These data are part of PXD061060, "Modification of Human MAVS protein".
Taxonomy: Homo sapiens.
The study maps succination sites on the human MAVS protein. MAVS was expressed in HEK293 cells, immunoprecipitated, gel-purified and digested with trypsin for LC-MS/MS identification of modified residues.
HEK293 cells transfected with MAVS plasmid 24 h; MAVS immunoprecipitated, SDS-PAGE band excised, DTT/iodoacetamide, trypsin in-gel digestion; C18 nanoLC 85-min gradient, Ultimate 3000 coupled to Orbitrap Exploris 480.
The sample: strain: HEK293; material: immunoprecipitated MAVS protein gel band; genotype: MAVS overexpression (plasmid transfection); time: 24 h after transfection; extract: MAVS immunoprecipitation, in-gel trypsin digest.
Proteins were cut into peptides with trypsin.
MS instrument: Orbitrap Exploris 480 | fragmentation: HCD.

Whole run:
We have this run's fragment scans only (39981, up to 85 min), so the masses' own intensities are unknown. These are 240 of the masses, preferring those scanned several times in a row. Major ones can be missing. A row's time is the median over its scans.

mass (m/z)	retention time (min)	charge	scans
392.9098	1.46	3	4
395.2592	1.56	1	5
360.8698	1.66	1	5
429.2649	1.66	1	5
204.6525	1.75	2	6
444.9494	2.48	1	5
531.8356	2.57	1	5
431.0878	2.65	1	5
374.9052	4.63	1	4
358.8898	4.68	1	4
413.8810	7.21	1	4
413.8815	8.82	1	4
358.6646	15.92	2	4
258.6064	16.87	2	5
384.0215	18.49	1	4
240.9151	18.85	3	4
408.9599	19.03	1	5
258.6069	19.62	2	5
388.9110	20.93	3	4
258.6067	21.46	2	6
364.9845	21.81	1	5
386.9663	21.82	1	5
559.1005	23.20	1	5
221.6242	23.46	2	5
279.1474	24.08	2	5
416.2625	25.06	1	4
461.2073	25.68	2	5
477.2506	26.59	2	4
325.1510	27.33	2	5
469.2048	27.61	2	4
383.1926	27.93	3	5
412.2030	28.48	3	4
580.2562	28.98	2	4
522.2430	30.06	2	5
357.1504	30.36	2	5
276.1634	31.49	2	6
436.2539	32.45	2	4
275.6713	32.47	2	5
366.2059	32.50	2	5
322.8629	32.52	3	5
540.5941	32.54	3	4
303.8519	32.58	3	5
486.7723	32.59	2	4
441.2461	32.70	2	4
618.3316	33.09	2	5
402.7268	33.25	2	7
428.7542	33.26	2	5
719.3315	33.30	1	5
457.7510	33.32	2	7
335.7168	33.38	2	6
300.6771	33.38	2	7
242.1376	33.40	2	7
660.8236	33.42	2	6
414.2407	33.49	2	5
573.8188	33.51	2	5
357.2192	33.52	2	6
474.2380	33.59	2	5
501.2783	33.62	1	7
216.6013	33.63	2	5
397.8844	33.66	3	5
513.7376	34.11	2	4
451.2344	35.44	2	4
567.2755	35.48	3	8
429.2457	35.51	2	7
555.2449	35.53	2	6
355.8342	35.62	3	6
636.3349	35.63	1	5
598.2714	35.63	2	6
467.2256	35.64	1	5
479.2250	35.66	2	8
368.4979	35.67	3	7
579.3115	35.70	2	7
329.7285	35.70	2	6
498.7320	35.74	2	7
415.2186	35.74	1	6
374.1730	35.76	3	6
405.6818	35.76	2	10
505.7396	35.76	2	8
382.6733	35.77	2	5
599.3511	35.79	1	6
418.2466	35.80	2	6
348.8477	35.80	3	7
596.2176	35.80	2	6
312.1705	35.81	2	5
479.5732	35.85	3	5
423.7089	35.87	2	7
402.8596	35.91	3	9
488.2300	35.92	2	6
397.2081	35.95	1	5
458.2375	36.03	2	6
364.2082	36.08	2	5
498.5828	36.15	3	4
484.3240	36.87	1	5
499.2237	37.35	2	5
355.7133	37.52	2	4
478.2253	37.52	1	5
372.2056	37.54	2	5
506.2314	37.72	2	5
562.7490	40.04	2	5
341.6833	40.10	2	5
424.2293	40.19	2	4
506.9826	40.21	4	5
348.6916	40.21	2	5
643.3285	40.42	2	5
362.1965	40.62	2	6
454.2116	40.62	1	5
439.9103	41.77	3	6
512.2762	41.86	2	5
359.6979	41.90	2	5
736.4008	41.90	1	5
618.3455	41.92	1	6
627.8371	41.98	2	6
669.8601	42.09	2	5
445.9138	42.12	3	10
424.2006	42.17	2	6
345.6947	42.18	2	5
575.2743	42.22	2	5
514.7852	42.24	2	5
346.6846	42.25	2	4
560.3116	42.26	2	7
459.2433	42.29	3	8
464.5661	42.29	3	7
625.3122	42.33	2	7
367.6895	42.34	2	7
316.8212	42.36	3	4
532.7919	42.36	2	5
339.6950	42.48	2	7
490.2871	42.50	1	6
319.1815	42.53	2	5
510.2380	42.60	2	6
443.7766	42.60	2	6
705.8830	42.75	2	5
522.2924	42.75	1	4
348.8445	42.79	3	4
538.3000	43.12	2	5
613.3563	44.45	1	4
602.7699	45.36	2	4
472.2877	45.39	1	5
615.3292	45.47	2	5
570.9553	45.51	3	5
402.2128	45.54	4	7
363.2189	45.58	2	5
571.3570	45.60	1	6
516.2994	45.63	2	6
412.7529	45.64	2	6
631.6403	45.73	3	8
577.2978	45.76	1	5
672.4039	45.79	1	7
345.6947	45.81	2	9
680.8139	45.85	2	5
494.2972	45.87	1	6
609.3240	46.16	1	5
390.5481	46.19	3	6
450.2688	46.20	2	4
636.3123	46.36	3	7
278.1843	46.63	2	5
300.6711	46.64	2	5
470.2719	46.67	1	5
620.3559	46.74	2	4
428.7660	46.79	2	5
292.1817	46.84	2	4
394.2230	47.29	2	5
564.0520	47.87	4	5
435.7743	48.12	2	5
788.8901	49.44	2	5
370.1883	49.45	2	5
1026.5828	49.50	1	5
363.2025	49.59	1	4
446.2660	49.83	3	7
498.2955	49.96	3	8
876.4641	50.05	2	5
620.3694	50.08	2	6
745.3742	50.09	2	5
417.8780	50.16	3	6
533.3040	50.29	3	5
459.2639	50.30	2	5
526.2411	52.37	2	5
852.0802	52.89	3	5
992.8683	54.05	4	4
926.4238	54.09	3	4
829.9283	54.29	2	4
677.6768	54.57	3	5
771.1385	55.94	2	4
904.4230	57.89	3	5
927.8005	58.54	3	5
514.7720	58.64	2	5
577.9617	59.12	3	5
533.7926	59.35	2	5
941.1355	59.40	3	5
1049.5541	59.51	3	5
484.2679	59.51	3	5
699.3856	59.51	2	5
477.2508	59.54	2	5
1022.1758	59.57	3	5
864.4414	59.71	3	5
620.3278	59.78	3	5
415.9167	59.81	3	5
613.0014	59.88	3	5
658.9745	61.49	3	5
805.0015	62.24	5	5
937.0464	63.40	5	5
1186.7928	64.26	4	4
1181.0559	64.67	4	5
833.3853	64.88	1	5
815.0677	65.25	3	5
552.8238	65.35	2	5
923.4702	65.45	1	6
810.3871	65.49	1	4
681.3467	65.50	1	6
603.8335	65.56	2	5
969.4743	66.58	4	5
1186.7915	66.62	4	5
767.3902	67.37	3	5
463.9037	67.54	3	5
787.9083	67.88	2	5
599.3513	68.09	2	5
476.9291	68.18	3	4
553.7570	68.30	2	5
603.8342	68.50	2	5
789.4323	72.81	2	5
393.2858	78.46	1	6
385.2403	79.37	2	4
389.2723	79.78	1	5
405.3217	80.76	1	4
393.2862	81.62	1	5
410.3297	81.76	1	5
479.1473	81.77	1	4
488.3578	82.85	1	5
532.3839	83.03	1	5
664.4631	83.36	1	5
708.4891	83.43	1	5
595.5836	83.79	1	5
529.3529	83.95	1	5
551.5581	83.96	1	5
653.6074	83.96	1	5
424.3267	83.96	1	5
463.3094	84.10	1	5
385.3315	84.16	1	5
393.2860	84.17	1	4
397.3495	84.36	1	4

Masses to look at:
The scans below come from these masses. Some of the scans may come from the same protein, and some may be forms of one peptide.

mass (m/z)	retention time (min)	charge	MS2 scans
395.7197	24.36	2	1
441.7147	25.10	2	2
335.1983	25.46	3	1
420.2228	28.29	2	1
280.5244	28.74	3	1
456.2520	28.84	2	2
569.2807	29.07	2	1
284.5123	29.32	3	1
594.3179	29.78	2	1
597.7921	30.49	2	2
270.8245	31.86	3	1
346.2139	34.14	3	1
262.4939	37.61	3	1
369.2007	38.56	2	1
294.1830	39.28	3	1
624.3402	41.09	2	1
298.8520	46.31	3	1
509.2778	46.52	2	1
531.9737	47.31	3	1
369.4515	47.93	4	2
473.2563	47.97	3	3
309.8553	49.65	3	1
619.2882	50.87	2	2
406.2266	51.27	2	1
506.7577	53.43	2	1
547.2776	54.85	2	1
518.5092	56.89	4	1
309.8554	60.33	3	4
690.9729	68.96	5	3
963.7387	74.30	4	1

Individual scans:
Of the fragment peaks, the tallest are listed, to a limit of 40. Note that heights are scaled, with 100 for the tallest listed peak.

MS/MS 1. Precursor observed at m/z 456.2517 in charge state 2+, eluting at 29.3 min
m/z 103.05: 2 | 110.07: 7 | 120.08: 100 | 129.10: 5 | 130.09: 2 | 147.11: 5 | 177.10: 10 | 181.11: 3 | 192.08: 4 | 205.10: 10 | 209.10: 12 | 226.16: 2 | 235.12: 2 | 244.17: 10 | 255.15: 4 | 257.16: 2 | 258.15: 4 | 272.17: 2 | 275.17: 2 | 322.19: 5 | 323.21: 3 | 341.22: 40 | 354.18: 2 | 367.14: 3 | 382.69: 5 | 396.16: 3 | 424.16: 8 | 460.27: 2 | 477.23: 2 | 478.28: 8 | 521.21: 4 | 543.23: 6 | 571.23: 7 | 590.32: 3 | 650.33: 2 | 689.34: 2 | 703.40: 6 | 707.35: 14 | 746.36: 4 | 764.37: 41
Matched peaks: 147.11 = y_1 +K; 275.17 = y_2 +Q; 477.23 = y_4 +SD; 590.32 = y_5 +I; 703.40 = y_6 +I; 209.10 = b_2 +AH; 322.19 = b_3 +I; 129.10 = y_1-H2O; 130.09 = y_1-NH3; 257.16 = y_2-H2O; 258.15 = y_2-NH3; 181.11 = a_2; 110.07 = immonium H
Proposed peptide: AHIISDQK, 0.90

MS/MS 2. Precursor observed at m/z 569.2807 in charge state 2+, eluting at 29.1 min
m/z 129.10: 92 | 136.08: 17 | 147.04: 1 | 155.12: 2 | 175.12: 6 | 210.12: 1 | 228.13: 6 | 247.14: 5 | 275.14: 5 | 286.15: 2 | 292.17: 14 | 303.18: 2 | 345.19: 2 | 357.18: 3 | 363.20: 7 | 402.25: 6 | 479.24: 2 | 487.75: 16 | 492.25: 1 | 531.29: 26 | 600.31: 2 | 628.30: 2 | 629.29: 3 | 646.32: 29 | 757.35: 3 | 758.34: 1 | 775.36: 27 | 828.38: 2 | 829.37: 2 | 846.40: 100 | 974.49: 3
Matched peaks: 175.12 = y_1 +R; 303.18 = y_2 +Q; 402.25 = y_3 +V; 531.29 = y_4 +E; 646.32 = y_5 +D; 775.36 = y_6 +E; 846.40 = y_7 +A; 974.49 = y_8 +K; 487.75 = y_8++; 292.17 = b_2 +YK; 363.20 = b_3 +A; 492.25 = b_4 +E; 286.15 = y_2-NH3; 628.30 = y_5-H2O; 629.29 = y_5-NH3; 757.35 = y_6-H2O; 828.38 = y_7-H2O; 829.37 = y_7-NH3; 479.24 = y_8-NH3++; 275.14 = b_2-NH3; 345.19 = b_3-H2O; 228.13 = int(VQ); 357.18 = int(EVQ); 136.08 = immonium Y
Proposed peptide: YKAEDEVQR, 0.99

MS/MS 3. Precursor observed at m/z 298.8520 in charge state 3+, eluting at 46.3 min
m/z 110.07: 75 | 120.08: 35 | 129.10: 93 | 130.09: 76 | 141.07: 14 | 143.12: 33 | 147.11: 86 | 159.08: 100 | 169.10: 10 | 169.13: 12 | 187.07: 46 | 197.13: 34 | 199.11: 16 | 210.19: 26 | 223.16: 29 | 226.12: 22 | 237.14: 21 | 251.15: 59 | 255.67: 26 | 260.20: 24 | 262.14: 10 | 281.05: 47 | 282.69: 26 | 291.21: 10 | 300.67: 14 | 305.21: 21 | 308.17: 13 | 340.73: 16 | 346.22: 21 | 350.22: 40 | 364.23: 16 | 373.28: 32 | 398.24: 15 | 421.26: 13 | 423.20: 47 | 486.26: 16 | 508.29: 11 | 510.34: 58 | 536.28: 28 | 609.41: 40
Matched peaks: 147.11 = y_1 +K; 260.20 = y_2 +L; 373.28 = y_3 +L; 510.34 = y_4 +H; 255.67 = y_4++; 609.41 = y_5 +V; 305.21 = y_5++; 340.73 = y_6++ +A; 398.24 = y_7++ +D; 129.10 = y_1-H2O; 130.09 = y_1-NH3; 308.17 = int(AVH); 350.22 = int(VHL); 364.23 = int(HLL); 421.26 = int(AVHL); 423.20 = int(DAVH); 110.07 = immonium H
Proposed peptide: VDAVHLLK, 0.99

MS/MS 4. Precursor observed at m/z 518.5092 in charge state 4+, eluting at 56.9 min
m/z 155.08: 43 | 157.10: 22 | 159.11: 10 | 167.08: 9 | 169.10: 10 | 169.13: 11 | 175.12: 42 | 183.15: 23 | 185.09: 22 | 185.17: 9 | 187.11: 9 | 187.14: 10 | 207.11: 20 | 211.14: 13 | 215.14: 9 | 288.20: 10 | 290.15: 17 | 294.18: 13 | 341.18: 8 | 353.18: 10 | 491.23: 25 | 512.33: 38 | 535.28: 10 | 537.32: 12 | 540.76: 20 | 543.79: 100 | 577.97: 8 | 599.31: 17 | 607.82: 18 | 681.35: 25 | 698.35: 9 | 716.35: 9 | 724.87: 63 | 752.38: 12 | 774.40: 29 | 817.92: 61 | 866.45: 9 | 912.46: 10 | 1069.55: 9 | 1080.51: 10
Matched peaks: 294.18 = y_2 +FK; 752.38 = y_6; 491.23 = b_8++; 1080.51 = b_9 +V; 540.76 = b_9++
Proposed peptide: STHEFLHEVPAASEEIFK, 0.60 or none of these, 0.40

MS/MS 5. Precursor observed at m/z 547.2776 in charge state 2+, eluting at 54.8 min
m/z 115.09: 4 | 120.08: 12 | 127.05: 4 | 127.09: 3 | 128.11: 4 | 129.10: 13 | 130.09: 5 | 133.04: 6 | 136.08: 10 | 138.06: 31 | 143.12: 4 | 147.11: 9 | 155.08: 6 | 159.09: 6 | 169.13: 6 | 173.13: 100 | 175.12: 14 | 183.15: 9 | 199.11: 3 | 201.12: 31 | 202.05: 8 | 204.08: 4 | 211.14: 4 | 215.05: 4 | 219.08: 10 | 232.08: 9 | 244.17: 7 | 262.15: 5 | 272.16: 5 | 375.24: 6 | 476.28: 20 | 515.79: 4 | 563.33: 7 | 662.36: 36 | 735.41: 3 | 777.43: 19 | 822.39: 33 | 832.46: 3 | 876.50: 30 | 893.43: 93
Matched peaks: 175.12 = y_1 +R; 262.15 = y_2 +S; 375.24 = y_3 +L; 476.28 = y_4 +T; 662.36 = y_5 +W; 822.39 = y_6 +C[Carbamidomethyl]; 893.43 = y_7 +A; 201.12 = b_2 +SI; 272.16 = b_3 +A; 173.13 = a_2; 244.17 = a_3; 204.08 = int(AC[Carbamidomethyl]-CO); 232.08 = int(AC[Carbamidomethyl]); 133.04 = immonium C(cam); 159.09 = immonium W
Proposed peptide: SIAC[Carbamidomethyl]WTLSR, 0.99

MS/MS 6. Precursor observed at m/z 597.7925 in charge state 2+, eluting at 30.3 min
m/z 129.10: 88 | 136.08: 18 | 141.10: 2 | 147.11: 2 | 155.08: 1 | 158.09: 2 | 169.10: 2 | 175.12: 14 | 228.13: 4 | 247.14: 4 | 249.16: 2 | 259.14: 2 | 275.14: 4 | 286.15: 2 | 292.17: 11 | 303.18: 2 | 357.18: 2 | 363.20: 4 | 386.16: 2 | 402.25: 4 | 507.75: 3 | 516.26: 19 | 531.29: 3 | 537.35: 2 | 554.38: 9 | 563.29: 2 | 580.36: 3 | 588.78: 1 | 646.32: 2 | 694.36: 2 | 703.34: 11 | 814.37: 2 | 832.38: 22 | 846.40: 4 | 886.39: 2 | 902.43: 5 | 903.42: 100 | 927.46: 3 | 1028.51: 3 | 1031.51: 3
Relative to scan 2, the neutral mass is about 57.02 Da heavier. The peaks in common include scan 2's b_2, b_3, y_1, y_2, y_3 and y_4. Shifted by that mass, divided by the ion's charge: scan 2's y_5 to 703.34, y_6 to 832.38, y_7 to 903.42, y_8 to 1031.51, y_8++ to 516.26.
Matched peaks: 175.12 = y_1 +R; 303.18 = y_2 +Q; 402.25 = y_3 +V; 531.29 = y_4 +E; 703.34 = y_5 +D[Carbamidomethyl]; 832.38 = y_6 +E; 903.42 = y_7 +A; 1031.51 = y_8 +K; 516.26 = y_8++; 292.17 = b_2 +YK; 363.20 = b_3 +A; 158.09 = y_1-NH3; 286.15 = y_2-NH3; 814.37 = y_6-H2O; 886.39 = y_7-NH3; 507.75 = y_8-NH3++; 275.14 = b_2-NH3; 588.78 = p-H2O++; 228.13 = int(VQ); 357.18 = int(EVQ); 136.08 = immonium Y
Proposed peptide: YKAED[Carbamidomethyl]EVQR, 0.70 or none of these, 0.30

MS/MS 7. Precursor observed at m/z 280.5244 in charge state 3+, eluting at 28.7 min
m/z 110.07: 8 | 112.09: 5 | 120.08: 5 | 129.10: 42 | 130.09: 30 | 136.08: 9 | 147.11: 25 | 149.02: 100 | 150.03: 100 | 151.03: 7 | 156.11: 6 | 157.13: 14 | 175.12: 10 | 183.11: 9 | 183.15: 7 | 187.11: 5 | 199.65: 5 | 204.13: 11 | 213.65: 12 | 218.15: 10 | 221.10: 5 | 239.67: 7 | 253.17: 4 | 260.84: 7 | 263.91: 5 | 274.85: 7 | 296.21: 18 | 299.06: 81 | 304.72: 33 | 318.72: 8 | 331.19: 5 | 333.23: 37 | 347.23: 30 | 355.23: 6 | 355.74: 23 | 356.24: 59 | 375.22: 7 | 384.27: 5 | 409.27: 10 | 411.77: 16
Matched peaks: 147.11 = y_1 +K; 204.13 = y_2 +G; 213.65 = b_3++ +LRR; 318.72 = b_5++ +PI; 347.23 = b_6++ +G; 129.10 = y_1-H2O; 130.09 = y_1-NH3; 187.11 = y_2-NH3; 355.23 = y_6-NH3++; 253.17 = b_2-NH3; 409.27 = b_3-NH3; 274.85 = p-NH3+++; 112.09 = immonium R-NH3
Proposed peptide: LRRPIGK, 0.95

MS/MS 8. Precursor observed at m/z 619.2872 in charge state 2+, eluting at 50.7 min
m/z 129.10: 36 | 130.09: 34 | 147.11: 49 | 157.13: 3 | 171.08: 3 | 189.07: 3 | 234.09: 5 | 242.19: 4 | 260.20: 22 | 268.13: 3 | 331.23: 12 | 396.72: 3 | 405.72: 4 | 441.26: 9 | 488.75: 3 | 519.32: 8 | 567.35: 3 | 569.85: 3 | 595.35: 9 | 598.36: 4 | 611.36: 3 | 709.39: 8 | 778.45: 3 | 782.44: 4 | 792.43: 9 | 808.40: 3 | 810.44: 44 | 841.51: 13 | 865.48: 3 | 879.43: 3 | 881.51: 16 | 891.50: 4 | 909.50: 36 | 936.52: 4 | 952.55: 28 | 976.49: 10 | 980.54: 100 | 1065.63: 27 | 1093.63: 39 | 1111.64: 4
Matched peaks: 147.11 = y_1 +K; 808.40 = y_7; 976.49 = y_9 +PA; 488.75 = y_9++; 129.10 = y_1-H2O; 130.09 = y_1-NH3; 234.09 = a_2
Proposed peptide: C[Carbamidomethyl]TPAC[Carbamidomethyl]ISFGPK, 0.90

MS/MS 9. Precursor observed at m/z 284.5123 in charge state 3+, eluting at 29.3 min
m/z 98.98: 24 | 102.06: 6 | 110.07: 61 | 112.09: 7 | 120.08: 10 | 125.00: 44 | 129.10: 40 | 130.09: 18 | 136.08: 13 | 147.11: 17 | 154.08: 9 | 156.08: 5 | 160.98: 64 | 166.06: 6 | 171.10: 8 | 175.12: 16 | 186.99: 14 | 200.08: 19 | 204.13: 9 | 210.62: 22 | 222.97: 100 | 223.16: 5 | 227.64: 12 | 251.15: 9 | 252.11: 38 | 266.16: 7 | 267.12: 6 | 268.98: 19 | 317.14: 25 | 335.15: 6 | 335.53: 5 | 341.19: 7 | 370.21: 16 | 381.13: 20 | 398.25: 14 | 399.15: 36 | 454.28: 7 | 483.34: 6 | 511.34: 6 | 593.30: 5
Matched peaks: 147.11 = y_1 +K; 204.13 = y_2 +G; 341.19 = y_3 +H; 171.10 = y_3++; 454.28 = y_4 +L; 227.64 = y_4++; 398.25 = b_4; 511.34 = b_5 +L; 129.10 = y_1-H2O; 130.09 = y_1-NH3; 483.34 = a_5; 110.07 = immonium H; 112.09 = immonium R-NH3
Proposed peptide: RALGLHGK, 0.95

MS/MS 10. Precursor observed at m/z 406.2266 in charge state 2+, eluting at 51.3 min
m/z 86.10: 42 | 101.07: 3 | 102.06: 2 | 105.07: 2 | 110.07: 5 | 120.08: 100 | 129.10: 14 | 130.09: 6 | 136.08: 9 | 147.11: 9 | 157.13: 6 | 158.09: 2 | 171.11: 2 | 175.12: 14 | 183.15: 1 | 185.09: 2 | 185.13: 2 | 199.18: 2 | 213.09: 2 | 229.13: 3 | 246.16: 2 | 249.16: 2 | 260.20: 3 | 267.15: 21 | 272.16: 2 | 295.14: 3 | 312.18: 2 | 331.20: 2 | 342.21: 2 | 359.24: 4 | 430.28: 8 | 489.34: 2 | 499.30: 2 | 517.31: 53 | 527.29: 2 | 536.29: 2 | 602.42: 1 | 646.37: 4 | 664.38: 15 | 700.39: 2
Matched peaks: 175.12 = y_1 +R; 359.24 = y_3 +AL; 430.28 = y_4 +A; 517.31 = y_5 +S; 664.38 = y_6 +F; 295.14 = b_2 +FF; 158.09 = y_1-NH3; 342.21 = y_3-NH3; 499.30 = y_5-H2O; 646.37 = y_6-H2O; 267.15 = a_2; 157.13 = int(AL-CO); 185.13 = int(AL); 86.10 = immonium L/I; 120.08 = immonium F
Proposed peptide: FFSAALR, 0.95

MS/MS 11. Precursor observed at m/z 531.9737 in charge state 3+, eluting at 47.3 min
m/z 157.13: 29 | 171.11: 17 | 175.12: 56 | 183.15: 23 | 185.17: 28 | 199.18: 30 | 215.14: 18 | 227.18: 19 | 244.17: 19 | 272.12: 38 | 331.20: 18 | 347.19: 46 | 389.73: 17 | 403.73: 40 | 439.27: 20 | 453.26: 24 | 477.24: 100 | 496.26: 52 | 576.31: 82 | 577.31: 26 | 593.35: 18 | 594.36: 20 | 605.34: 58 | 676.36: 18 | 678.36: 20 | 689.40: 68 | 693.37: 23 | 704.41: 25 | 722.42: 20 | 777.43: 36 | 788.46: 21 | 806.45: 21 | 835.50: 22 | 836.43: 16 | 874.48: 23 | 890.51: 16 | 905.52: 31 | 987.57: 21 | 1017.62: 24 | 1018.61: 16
Matched peaks: 175.12 = y_1 +R; 477.24 = y_5; 576.31 = y_6 +V; 689.40 = y_7 +L; 788.46 = y_8 +V; 693.37 = b_6; 347.19 = b_6++; 806.45 = b_7 +L; 403.73 = b_7++; 905.52 = b_8 +V; 453.26 = b_8++; 1018.61 = b_9 +L
Proposed peptide: KAQIHDLVLVGGSTR, 0.90

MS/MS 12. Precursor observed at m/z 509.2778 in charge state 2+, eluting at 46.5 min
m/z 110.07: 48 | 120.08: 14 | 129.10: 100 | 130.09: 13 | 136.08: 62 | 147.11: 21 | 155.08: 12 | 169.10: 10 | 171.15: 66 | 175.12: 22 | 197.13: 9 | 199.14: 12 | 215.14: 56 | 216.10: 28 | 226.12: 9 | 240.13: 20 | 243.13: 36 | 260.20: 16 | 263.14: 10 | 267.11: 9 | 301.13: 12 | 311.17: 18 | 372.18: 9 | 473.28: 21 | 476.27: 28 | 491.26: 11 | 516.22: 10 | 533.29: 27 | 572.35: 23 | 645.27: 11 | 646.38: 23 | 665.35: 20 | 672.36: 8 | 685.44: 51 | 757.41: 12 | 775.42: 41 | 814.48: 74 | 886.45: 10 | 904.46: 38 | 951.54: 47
Matched peaks: 147.11 = y_1 +K; 260.20 = y_2 +L; 476.27 = y_4 +SE; 533.29 = y_5 +G; 646.38 = y_6 +L; 775.42 = y_7 +E; 904.46 = y_8 +E; 243.13 = b_2 +IE; 372.18 = b_3 +E; 129.10 = y_1-H2O; 130.09 = y_1-NH3; 757.41 = y_7-H2O; 886.45 = y_8-H2O; 215.14 = a_2
Proposed peptide: IEELGSELK, 0.99
Likely also present: VVSQYHELVVQAR, 3+, precursor 509.95. Ions: 175.12 = y_1; 199.14 = b_2; 473.28 = y_4; 572.35 = y_5; 685.44 = y_6; 814.48 = y_7; 951.54 = y_8

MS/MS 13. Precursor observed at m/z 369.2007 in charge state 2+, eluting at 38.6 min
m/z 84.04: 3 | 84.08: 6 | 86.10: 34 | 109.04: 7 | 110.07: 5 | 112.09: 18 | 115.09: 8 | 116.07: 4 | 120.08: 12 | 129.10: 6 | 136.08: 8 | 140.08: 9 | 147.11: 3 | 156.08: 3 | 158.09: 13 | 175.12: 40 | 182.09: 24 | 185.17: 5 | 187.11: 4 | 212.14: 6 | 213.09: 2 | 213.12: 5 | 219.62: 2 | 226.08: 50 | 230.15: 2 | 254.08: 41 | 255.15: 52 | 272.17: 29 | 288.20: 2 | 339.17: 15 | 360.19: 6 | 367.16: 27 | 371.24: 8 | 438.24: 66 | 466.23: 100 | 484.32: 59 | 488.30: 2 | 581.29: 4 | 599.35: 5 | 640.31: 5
Matched peaks: -
Proposed peptide: none found

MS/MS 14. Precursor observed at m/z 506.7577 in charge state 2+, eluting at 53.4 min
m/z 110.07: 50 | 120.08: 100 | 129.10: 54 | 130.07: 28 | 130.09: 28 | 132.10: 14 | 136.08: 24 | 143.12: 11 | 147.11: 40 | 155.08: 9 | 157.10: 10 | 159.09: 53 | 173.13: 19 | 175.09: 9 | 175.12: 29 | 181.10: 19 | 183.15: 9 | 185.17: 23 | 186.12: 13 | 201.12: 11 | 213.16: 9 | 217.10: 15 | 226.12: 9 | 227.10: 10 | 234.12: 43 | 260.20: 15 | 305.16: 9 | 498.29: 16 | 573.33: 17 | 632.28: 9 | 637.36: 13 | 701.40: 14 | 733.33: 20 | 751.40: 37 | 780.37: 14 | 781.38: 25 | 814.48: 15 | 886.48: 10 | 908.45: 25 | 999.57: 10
Matched peaks: 147.11 = y_1 +K; 260.20 = y_2 +L; 637.36 = y_5 +ETF; 751.40 = y_6 +N; 129.10 = y_1-H2O; 130.09 = y_1-NH3; 234.12 = a_2; 120.08 = immonium F
Proposed peptide: NFNETFLK, 0.85 or none of these, 0.15

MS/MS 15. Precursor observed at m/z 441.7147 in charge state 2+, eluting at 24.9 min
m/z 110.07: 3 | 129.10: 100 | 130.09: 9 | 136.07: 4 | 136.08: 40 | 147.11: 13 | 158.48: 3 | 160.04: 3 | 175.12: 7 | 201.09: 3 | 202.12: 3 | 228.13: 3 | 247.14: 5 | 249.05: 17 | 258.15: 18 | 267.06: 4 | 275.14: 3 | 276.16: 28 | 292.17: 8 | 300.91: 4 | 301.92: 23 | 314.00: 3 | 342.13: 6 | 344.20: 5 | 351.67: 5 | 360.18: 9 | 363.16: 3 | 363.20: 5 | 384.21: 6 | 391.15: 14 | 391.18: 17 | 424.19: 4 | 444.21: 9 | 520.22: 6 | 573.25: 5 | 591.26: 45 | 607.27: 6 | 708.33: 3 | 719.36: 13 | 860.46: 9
Matched peaks: 147.11 = y_1 +K; 276.16 = y_2 +E; 391.18 = y_3 +D; 520.22 = y_4 +E; 591.26 = y_5 +A; 719.36 = y_6 +K; 360.18 = y_6++; 292.17 = b_2 +YK; 363.20 = b_3 +A; 607.27 = b_5 +ED; 129.10 = y_1-H2O; 130.09 = y_1-NH3; 258.15 = y_2-H2O; 573.25 = y_5-H2O; 351.67 = y_6-NH3++; 275.14 = b_2-NH3; 201.09 = int(AE); 444.21 = int(KAED); 136.08 = immonium Y
Proposed peptide: YKAEDEK, 0.99

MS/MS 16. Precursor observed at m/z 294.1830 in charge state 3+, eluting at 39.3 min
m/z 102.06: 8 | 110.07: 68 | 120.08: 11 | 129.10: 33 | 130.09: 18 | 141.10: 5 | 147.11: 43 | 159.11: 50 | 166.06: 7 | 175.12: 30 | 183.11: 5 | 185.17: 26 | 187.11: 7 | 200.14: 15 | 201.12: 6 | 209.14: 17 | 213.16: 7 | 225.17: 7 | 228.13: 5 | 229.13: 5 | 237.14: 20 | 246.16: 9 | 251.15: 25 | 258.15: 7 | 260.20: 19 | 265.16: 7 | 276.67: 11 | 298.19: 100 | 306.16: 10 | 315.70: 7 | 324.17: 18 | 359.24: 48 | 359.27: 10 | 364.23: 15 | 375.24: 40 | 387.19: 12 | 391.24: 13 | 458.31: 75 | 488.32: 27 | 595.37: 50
Matched peaks: 175.12 = y_1 +R; 246.16 = y_2 +A; 359.24 = y_3 +L; 458.31 = y_4 +V; 595.37 = y_5 +H; 298.19 = y_5++; 391.24 = y_7++ +SV; 187.11 = b_2 +VS; 229.13 = y_2-NH3; 159.11 = a_2; 185.17 = int(VL-CO); 209.14 = int(VH-CO); 213.16 = int(VL); 237.14 = int(VH); 306.16 = int(SVH-H2O); 324.17 = int(SVH); 110.07 = immonium H
Proposed peptide: VSVHVLAR, 0.99

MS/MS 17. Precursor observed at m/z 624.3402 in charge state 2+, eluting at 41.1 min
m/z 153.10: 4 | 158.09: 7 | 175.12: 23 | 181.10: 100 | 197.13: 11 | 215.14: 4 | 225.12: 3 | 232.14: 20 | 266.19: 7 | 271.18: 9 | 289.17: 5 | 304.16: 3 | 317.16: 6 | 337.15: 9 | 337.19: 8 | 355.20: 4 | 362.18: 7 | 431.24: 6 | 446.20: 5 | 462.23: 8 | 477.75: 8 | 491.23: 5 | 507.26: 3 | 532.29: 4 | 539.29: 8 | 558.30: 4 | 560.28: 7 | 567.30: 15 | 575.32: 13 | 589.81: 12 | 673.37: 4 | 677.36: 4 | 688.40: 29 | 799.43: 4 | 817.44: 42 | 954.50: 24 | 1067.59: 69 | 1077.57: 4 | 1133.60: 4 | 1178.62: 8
Matched peaks: -
Proposed peptide: unknown

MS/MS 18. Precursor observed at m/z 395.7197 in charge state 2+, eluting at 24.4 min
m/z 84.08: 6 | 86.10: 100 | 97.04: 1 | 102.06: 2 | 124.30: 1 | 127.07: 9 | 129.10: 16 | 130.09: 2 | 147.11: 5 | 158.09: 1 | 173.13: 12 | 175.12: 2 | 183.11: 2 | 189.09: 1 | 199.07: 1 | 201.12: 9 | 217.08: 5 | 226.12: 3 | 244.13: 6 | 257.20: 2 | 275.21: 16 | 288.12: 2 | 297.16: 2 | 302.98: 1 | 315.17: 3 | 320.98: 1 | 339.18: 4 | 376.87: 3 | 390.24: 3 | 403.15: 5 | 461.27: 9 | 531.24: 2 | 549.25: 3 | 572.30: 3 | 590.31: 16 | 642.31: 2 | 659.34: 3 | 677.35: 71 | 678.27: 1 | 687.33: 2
Matched peaks: 147.11 = y_1 +K; 275.21 = y_2 +K; 390.24 = y_3 +D; 461.27 = y_4 +A; 590.31 = y_5 +E; 677.35 = y_6 +S; 339.18 = y_6++; 201.12 = b_2 +IS; 129.10 = y_1-H2O; 130.09 = y_1-NH3; 257.20 = y_2-H2O; 572.30 = y_5-H2O; 659.34 = y_6-H2O; 183.11 = b_2-H2O; 173.13 = a_2; 189.09 = int(SE-CO); 199.07 = int(SE-H2O); 217.08 = int(SE); 244.13 = int(DK); 288.12 = int(SEA); 315.17 = int(ADK); 403.15 = int(SEAD); 84.08 = immonium K-NH3; 86.10 = immonium L/I; 102.06 = immonium E
Proposed peptide: ISEADKK, 0.99

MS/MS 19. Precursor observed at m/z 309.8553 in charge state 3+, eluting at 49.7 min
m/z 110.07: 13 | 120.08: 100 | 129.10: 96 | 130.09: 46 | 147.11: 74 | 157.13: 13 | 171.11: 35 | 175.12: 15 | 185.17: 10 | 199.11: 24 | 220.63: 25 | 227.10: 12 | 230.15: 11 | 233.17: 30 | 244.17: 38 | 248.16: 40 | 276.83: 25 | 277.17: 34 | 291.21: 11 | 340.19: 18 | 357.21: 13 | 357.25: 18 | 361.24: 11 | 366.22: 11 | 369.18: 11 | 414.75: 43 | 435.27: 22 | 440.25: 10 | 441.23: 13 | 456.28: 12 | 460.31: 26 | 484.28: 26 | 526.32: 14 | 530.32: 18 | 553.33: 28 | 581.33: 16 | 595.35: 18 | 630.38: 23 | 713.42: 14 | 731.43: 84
Matched peaks: 147.11 = y_1 +K; 414.75 = y_8++; 276.83 = y_8+++; 171.11 = b_2 +VA; 456.28 = b_5 +ATI; 553.33 = b_6 +P; 129.10 = y_1-H2O; 130.09 = y_1-NH3; 357.21 = y_3-H2O
Proposed peptide: VAATIPLDK, 0.90 or PENILITK, 0.10
Different peptides fit this precursor.

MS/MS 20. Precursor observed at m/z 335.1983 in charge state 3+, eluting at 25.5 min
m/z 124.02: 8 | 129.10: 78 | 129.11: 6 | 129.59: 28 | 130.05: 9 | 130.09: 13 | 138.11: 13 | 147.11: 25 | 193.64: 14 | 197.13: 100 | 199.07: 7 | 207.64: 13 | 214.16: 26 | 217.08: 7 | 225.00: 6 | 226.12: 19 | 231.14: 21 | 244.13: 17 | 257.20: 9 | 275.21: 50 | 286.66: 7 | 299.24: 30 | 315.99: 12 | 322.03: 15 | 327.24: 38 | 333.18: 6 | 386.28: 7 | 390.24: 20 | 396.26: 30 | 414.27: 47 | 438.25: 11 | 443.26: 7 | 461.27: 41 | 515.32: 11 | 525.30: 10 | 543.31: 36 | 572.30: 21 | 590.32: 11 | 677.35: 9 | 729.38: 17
Against scan 18, the neutral mass is about 213.15 Da heavier. Shared peaks include scan 18's y_1, y_2, y_3, y_4, y_5 and y_6. Shifted by that mass: that scan's b_2 to 414.27 (b_4 here).
Matched peaks: 147.11 = y_1 +K; 275.21 = y_2 +K; 138.11 = y_2++; 390.24 = y_3 +D; 461.27 = y_4 +A; 231.14 = y_4++; 590.32 = y_5 +E; 677.35 = y_6 +S; 214.16 = b_2 +GK[Dimethyl]; 327.24 = b_3 +I; 414.27 = b_4 +S; 207.64 = b_4++; 543.31 = b_5 +E; 729.38 = b_7 +AD; 129.10 = y_1-H2O; 130.09 = y_1-NH3; 257.20 = y_2-H2O; 129.59 = y_2-NH3++; 443.26 = y_4-H2O; 572.30 = y_5-H2O; 286.66 = y_5-H2O++; 197.13 = b_2-NH3; 396.26 = b_4-H2O; 525.30 = b_5-H2O; 299.24 = a_3; 386.28 = a_4; 515.32 = a_5; 199.07 = int(SE-H2O); 217.08 = int(SE); 244.13 = int(DK)
Proposed peptide: GK[Dimethyl]ISEADKK, 0.90

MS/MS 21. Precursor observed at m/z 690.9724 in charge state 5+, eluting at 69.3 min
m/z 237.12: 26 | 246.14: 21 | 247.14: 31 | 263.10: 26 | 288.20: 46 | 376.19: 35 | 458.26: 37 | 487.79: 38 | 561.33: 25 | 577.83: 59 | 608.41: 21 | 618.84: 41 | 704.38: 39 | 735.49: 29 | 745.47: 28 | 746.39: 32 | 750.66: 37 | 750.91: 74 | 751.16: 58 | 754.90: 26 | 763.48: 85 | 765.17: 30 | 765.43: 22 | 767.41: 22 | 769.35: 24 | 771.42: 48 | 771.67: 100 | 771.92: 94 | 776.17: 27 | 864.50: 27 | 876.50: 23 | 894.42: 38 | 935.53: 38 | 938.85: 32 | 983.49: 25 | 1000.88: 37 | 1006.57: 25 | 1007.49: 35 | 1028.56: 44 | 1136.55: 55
Matched peaks: -
Proposed peptide: not identified

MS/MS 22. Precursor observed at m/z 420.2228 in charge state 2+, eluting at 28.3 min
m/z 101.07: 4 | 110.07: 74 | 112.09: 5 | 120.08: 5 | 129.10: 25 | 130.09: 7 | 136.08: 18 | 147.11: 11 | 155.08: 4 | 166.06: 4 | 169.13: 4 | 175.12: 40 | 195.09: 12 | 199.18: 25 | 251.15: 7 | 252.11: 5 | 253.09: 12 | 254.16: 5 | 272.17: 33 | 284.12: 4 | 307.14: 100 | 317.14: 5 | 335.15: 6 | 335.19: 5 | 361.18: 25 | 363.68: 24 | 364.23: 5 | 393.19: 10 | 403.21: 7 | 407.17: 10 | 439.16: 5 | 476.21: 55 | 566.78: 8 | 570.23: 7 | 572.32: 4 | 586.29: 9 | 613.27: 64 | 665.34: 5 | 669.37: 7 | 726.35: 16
Matched peaks: 175.12 = y_1 +R; 361.18 = y_3 +AD; 476.21 = y_4 +D; 613.27 = y_5 +H; 307.14 = y_5++; 726.35 = y_6 +L; 363.68 = y_6++; 364.23 = b_3 +ILH; 199.18 = a_2; 251.15 = int(LH); 253.09 = int(HD); 439.16 = int(HDAD); 110.07 = immonium H; 112.09 = immonium R-NH3
Proposed peptide: ILHDADR, 0.98

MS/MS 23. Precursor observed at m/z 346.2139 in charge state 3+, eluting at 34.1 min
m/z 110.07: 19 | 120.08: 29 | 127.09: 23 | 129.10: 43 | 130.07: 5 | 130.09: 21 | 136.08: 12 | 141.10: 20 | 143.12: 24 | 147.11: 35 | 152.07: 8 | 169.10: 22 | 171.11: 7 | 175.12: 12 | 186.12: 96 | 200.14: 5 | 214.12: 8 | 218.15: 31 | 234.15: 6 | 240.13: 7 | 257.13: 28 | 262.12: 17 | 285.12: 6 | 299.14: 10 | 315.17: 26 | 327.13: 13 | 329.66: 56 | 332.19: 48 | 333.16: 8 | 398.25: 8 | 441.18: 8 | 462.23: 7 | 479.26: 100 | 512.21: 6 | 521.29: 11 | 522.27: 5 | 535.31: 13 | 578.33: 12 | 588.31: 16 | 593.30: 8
Matched peaks: 147.11 = y_1 +K; 398.25 = b_3 +RLQ; 535.31 = b_4 +H; 129.10 = y_1-H2O; 130.09 = y_1-NH3; 127.09 = b_2-NH3++; 110.07 = immonium H
Proposed peptide: RLQHLLEK, 0.90

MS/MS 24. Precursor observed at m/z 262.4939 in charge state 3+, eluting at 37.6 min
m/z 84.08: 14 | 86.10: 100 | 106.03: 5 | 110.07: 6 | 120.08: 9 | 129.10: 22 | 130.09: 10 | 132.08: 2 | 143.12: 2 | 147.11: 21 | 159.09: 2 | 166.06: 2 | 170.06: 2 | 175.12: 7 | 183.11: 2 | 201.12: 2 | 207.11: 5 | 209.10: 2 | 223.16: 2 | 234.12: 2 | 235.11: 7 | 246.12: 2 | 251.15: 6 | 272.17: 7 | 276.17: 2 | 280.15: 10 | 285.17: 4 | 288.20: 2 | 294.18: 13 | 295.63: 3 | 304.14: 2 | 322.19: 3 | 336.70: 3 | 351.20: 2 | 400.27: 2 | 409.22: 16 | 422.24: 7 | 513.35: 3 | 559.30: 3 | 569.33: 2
Matched peaks: 147.11 = y_1 +K; 294.18 = y_2 +F; 351.20 = y_3 +G; 422.24 = y_4 +A; 559.30 = y_5 +H; 280.15 = y_5++; 336.70 = y_6++ +L; 129.10 = y_1-H2O; 130.09 = y_1-NH3; 276.17 = y_2-H2O; 209.10 = int(HA); 223.16 = int(LH-CO); 251.15 = int(LH); 322.19 = int(LHA); 84.08 = immonium K-NH3; 86.10 = immonium L/I; 110.07 = immonium H; 120.08 = immonium F
Proposed peptide: LLHAGFK, 0.95

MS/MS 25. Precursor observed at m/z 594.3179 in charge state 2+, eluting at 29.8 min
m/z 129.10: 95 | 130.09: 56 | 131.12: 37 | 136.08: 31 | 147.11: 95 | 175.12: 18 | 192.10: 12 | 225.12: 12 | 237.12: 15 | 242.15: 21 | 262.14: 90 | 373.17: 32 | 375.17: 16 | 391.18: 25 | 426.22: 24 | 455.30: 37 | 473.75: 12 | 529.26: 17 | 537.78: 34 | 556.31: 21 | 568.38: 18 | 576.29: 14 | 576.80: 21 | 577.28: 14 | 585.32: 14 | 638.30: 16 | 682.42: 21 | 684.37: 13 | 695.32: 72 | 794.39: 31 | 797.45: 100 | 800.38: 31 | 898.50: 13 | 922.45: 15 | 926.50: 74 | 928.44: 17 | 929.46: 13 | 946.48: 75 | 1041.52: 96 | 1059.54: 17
Matched peaks: 147.11 = y_1 +K; 262.14 = y_2 +D; 391.18 = y_3 +E; 946.48 = y_8; 473.75 = y_8++; 537.78 = y_9++ +Q; 242.15 = b_2 +LQ; 455.30 = b_4 +GK[Dimethyl]; 568.38 = b_5 +I; 682.42 = b_6 +N; 797.45 = b_7 +D; 926.50 = b_8 +E; 1041.52 = b_9 +D; 129.10 = y_1-H2O; 130.09 = y_1-NH3; 373.17 = y_3-H2O; 929.46 = y_8-NH3; 529.26 = y_9-NH3++; 225.12 = b_2-NH3; 898.50 = a_8; 585.32 = p-H2O++
Proposed peptide: LQGK[Dimethyl]INDEDK, 0.85 or none of these, 0.15

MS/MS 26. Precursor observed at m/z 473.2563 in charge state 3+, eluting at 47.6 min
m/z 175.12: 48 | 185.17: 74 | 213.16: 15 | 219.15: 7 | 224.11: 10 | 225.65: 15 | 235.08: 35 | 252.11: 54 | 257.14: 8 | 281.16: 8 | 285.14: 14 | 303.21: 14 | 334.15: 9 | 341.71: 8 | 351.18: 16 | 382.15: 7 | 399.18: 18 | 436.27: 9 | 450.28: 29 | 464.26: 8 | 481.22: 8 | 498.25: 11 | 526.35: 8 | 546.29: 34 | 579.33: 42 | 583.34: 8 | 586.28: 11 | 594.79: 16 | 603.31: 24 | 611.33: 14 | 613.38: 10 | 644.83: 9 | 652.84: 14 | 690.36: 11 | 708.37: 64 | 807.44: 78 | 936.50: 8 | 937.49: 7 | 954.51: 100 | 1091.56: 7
Matched peaks: 175.12 = y_1 +R; 303.21 = y_2 +K; 450.28 = y_3 +F; 225.65 = y_3++; 579.33 = y_4 +E; 708.37 = y_5 +E; 807.44 = y_6 +V; 954.51 = y_7 +F; 1091.56 = y_8 +H; 546.29 = y_8++; 603.31 = y_9++ +N; 652.84 = y_10++ +V; 213.16 = b_2 +LV; 464.26 = b_4 +NH; 611.33 = b_5 +F; 281.16 = y_4-H2O++; 690.36 = y_5-H2O; 936.50 = y_7-H2O; 937.49 = y_7-NH3; 594.79 = y_9-NH3++; 185.17 = a_2; 436.27 = a_4; 583.34 = a_5; 224.11 = int(NH-CO); 252.11 = int(NH); 257.14 = int(HF-CO); 285.14 = int(HF); 351.18 = int(VNH); 399.18 = int(NHF); 498.25 = int(VNHF)
Proposed peptide: LVNHFVEEFKR, 0.99

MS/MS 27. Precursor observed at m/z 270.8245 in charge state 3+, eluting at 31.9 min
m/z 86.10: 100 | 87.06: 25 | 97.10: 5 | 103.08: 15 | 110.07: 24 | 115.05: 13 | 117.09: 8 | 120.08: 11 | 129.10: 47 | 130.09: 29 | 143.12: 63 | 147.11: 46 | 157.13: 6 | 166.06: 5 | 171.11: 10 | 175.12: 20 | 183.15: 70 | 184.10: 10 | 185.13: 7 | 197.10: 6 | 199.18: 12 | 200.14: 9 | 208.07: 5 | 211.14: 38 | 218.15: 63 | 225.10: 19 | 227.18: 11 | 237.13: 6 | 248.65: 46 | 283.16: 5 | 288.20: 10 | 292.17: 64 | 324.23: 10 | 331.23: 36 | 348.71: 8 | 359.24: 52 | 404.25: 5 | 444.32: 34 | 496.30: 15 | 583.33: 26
Matched peaks: 175.12 = y_1 +R; 288.20 = y_2 +L; 359.24 = y_3 +A; 496.30 = y_4 +H; 248.65 = y_4++; 583.33 = y_5 +S; 292.17 = y_5++; 348.71 = y_6++ +L; 115.05 = b_2 +GG; 283.16 = y_5-H2O++; 87.06 = a_2; 200.14 = a_3; 143.12 = int(GL-CO); 157.13 = int(AL-CO); 171.11 = int(GL); 185.13 = int(AL); 197.10 = int(SH-CO); 225.10 = int(SH); 86.10 = immonium L/I; 110.07 = immonium H
Proposed peptide: GGLSHALR, 0.99

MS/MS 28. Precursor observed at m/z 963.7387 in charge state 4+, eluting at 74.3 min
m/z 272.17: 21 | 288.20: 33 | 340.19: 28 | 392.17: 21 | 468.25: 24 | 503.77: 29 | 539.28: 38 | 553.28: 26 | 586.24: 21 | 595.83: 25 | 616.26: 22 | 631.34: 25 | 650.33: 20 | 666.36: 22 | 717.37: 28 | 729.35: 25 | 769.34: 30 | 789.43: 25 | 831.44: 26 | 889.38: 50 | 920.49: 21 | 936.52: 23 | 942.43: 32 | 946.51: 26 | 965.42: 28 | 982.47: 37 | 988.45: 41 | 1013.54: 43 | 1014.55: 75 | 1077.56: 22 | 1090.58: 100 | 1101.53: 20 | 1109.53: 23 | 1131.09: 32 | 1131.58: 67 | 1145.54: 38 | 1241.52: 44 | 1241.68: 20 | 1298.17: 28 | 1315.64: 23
Matched peaks: 392.17 = y_3 +GC[Carbamidomethyl]R; 616.26 = y_5 +SH; 729.35 = y_6 +L; 889.38 = y_7 +C[Carbamidomethyl]; 988.45 = y_8 +V; 1101.53 = y_9 +L; 1131.09 = y_20++; 340.19 = b_3 +IPE; 982.47 = b_9; 1145.54 = b_10 +Y; 1315.64 = b_12 +IG; 1131.58 = y_20++ iso1
Proposed peptide: IPELGEEDVYIGYLPLAHVLELSAELVC[Carbamidomethyl]LSHGC[Carbamidomethyl]R, 0.90

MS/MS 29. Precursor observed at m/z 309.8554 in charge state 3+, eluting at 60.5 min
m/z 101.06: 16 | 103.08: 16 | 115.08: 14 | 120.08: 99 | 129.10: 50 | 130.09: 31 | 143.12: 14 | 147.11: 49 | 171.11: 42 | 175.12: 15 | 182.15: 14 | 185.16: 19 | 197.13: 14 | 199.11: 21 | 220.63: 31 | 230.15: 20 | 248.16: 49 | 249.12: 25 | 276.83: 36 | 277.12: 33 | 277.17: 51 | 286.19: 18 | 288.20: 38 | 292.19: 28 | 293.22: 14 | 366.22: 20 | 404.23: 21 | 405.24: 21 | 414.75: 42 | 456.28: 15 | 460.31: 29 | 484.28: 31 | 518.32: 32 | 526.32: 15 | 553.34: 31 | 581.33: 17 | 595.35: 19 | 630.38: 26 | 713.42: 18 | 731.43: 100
The same precursor as scan 19, but 11 min later. Shared peaks include that scan's b_2, b_5, b_6, y_1, y_8++ and y_8+++.
Matched peaks: 147.11 = y_1 +K; 414.75 = y_8++; 276.83 = y_8+++; 171.11 = b_2 +VA; 456.28 = b_5 +ATI; 553.34 = b_6 +P; 129.10 = y_1-H2O; 130.09 = y_1-NH3; 143.12 = a_2
Proposed peptide: VAATIPLDK, 0.85 or none of these, 0.15

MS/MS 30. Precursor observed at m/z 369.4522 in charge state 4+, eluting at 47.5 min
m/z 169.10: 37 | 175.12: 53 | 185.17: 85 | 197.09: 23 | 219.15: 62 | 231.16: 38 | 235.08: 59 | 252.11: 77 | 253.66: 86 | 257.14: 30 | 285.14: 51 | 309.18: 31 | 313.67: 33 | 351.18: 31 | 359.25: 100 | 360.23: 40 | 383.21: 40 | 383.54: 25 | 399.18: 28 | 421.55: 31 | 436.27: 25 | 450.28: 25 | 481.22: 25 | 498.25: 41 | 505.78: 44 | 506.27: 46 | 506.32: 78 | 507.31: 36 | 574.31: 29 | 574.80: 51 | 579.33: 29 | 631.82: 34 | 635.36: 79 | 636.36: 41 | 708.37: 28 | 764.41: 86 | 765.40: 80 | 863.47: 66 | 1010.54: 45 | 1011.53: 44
Compared with scan 26, the neutral mass is about 57.03 Da heavier. The peaks in common include scan 26's y_1. Moved by the same mass, divided by the ion's charge: scan 26's y_3 to 507.31, y_4 to 636.36, y_5 to 765.40, y_7 to 1011.53, y_8++ to 574.80.
Matched peaks: 175.12 = y_1 +R; 360.23 = y_2 +K[Carbamidomethyl]; 507.31 = y_3 +F; 636.36 = y_4 +E; 765.40 = y_5 +E; 383.21 = y_5++; 1011.53 = y_7 +FV; 506.27 = y_7++; 574.80 = y_8++ +H; 383.54 = y_8+++; 631.82 = y_9++ +N; 421.55 = y_9+++; 185.17 = a_2; 351.18 = int(VNH); 498.25 = int(VNHF)
Proposed peptide: LVNHFVEEFK[Carbamidomethyl]R, 0.70 or none of these, 0.30

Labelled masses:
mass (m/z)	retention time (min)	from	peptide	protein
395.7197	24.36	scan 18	ISEADKK	HSPA1A
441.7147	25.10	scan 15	YKAEDEK	HSPA8
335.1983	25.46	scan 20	GK[Dimethyl]ISEADKK	HSPA1A
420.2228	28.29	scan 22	ILHDADR	PI4KA
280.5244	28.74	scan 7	LRRPIGK	ABCD3
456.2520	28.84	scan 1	AHIISDQK	CUL4B
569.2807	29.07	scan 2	YKAEDEVQR	HSPA1A (or a close relative)
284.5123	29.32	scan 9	RALGLHGK	ABCD3
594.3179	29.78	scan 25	LQGK[Dimethyl]INDEDK	HSPA8
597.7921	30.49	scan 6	YKAED[Carbamidomethyl]EVQR (uncertain)	HSPA1A (or a close relative), if the peptide is right
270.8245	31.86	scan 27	GGLSHALR	TBC1D15
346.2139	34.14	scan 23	RLQHLLEK	HELLS
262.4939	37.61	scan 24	LLHAGFK	F2 of Bos taurus, a contaminant
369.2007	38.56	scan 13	unknown	-
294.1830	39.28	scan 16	VSVHVLAR	IDE
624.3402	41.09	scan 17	unknown	-
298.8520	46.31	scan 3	VDAVHLLK	RBM12
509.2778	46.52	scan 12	IEELGSELK	POLA2
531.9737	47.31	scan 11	KAQIHDLVLVGGSTR	HSPA1A
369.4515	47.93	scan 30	LVNHFVEEFK[Carbamidomethyl]R (uncertain)	HSPA1A, if the peptide is right
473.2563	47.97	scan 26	LVNHFVEEFKR	HSPA1A
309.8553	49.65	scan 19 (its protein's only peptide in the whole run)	VAATIPLDK	FAT3 (rests on one peptide)
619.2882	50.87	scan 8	C[Carbamidomethyl]TPAC[Carbamidomethyl]ISFGPK	HSPA4
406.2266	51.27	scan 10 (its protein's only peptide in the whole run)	FFSAALR	NDUFV2 (rests on one peptide)
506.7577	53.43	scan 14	NFNETFLK	NAA15
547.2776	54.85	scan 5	SIAC[Carbamidomethyl]WTLSR	TNPO2
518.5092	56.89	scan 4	STHEFLHEVPAASEEIFK (uncertain)	VPS16, if the peptide is right
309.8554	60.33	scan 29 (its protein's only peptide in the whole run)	VAATIPLDK	FAT3 (rests on one peptide)
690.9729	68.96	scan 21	unknown	-
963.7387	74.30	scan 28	IPELGEEDVYIGYLPLAHVLELSAELVC[Carbamidomethyl]LSHGC[Carbamidomethyl]R	ACSL3

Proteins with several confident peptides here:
- Scans 2, 11, 18, 20 and 26: 5 peptides of Heat shock 70 kDa protein 1A (HSPA1A, P0DMV8). These scans cover residues 237-247, 328-342, 525-533 and 560-568 of its 641 residues. 1 of the peptides could also come from a close relative. Scans 6 and 30 may belong here too.
- Scans 7 and 9: 2 peptides of ATP-binding cassette sub-family D member 3 (ABCD3, P28288). These scans cover residues 31-38 and 247-253 of its 659 residues.
- Scans 15 and 25: 2 peptides of Heat shock cognate 71 kDa protein (HSPA8, P11142). These scans cover residues 525-531 and 558-567 of its 646 residues.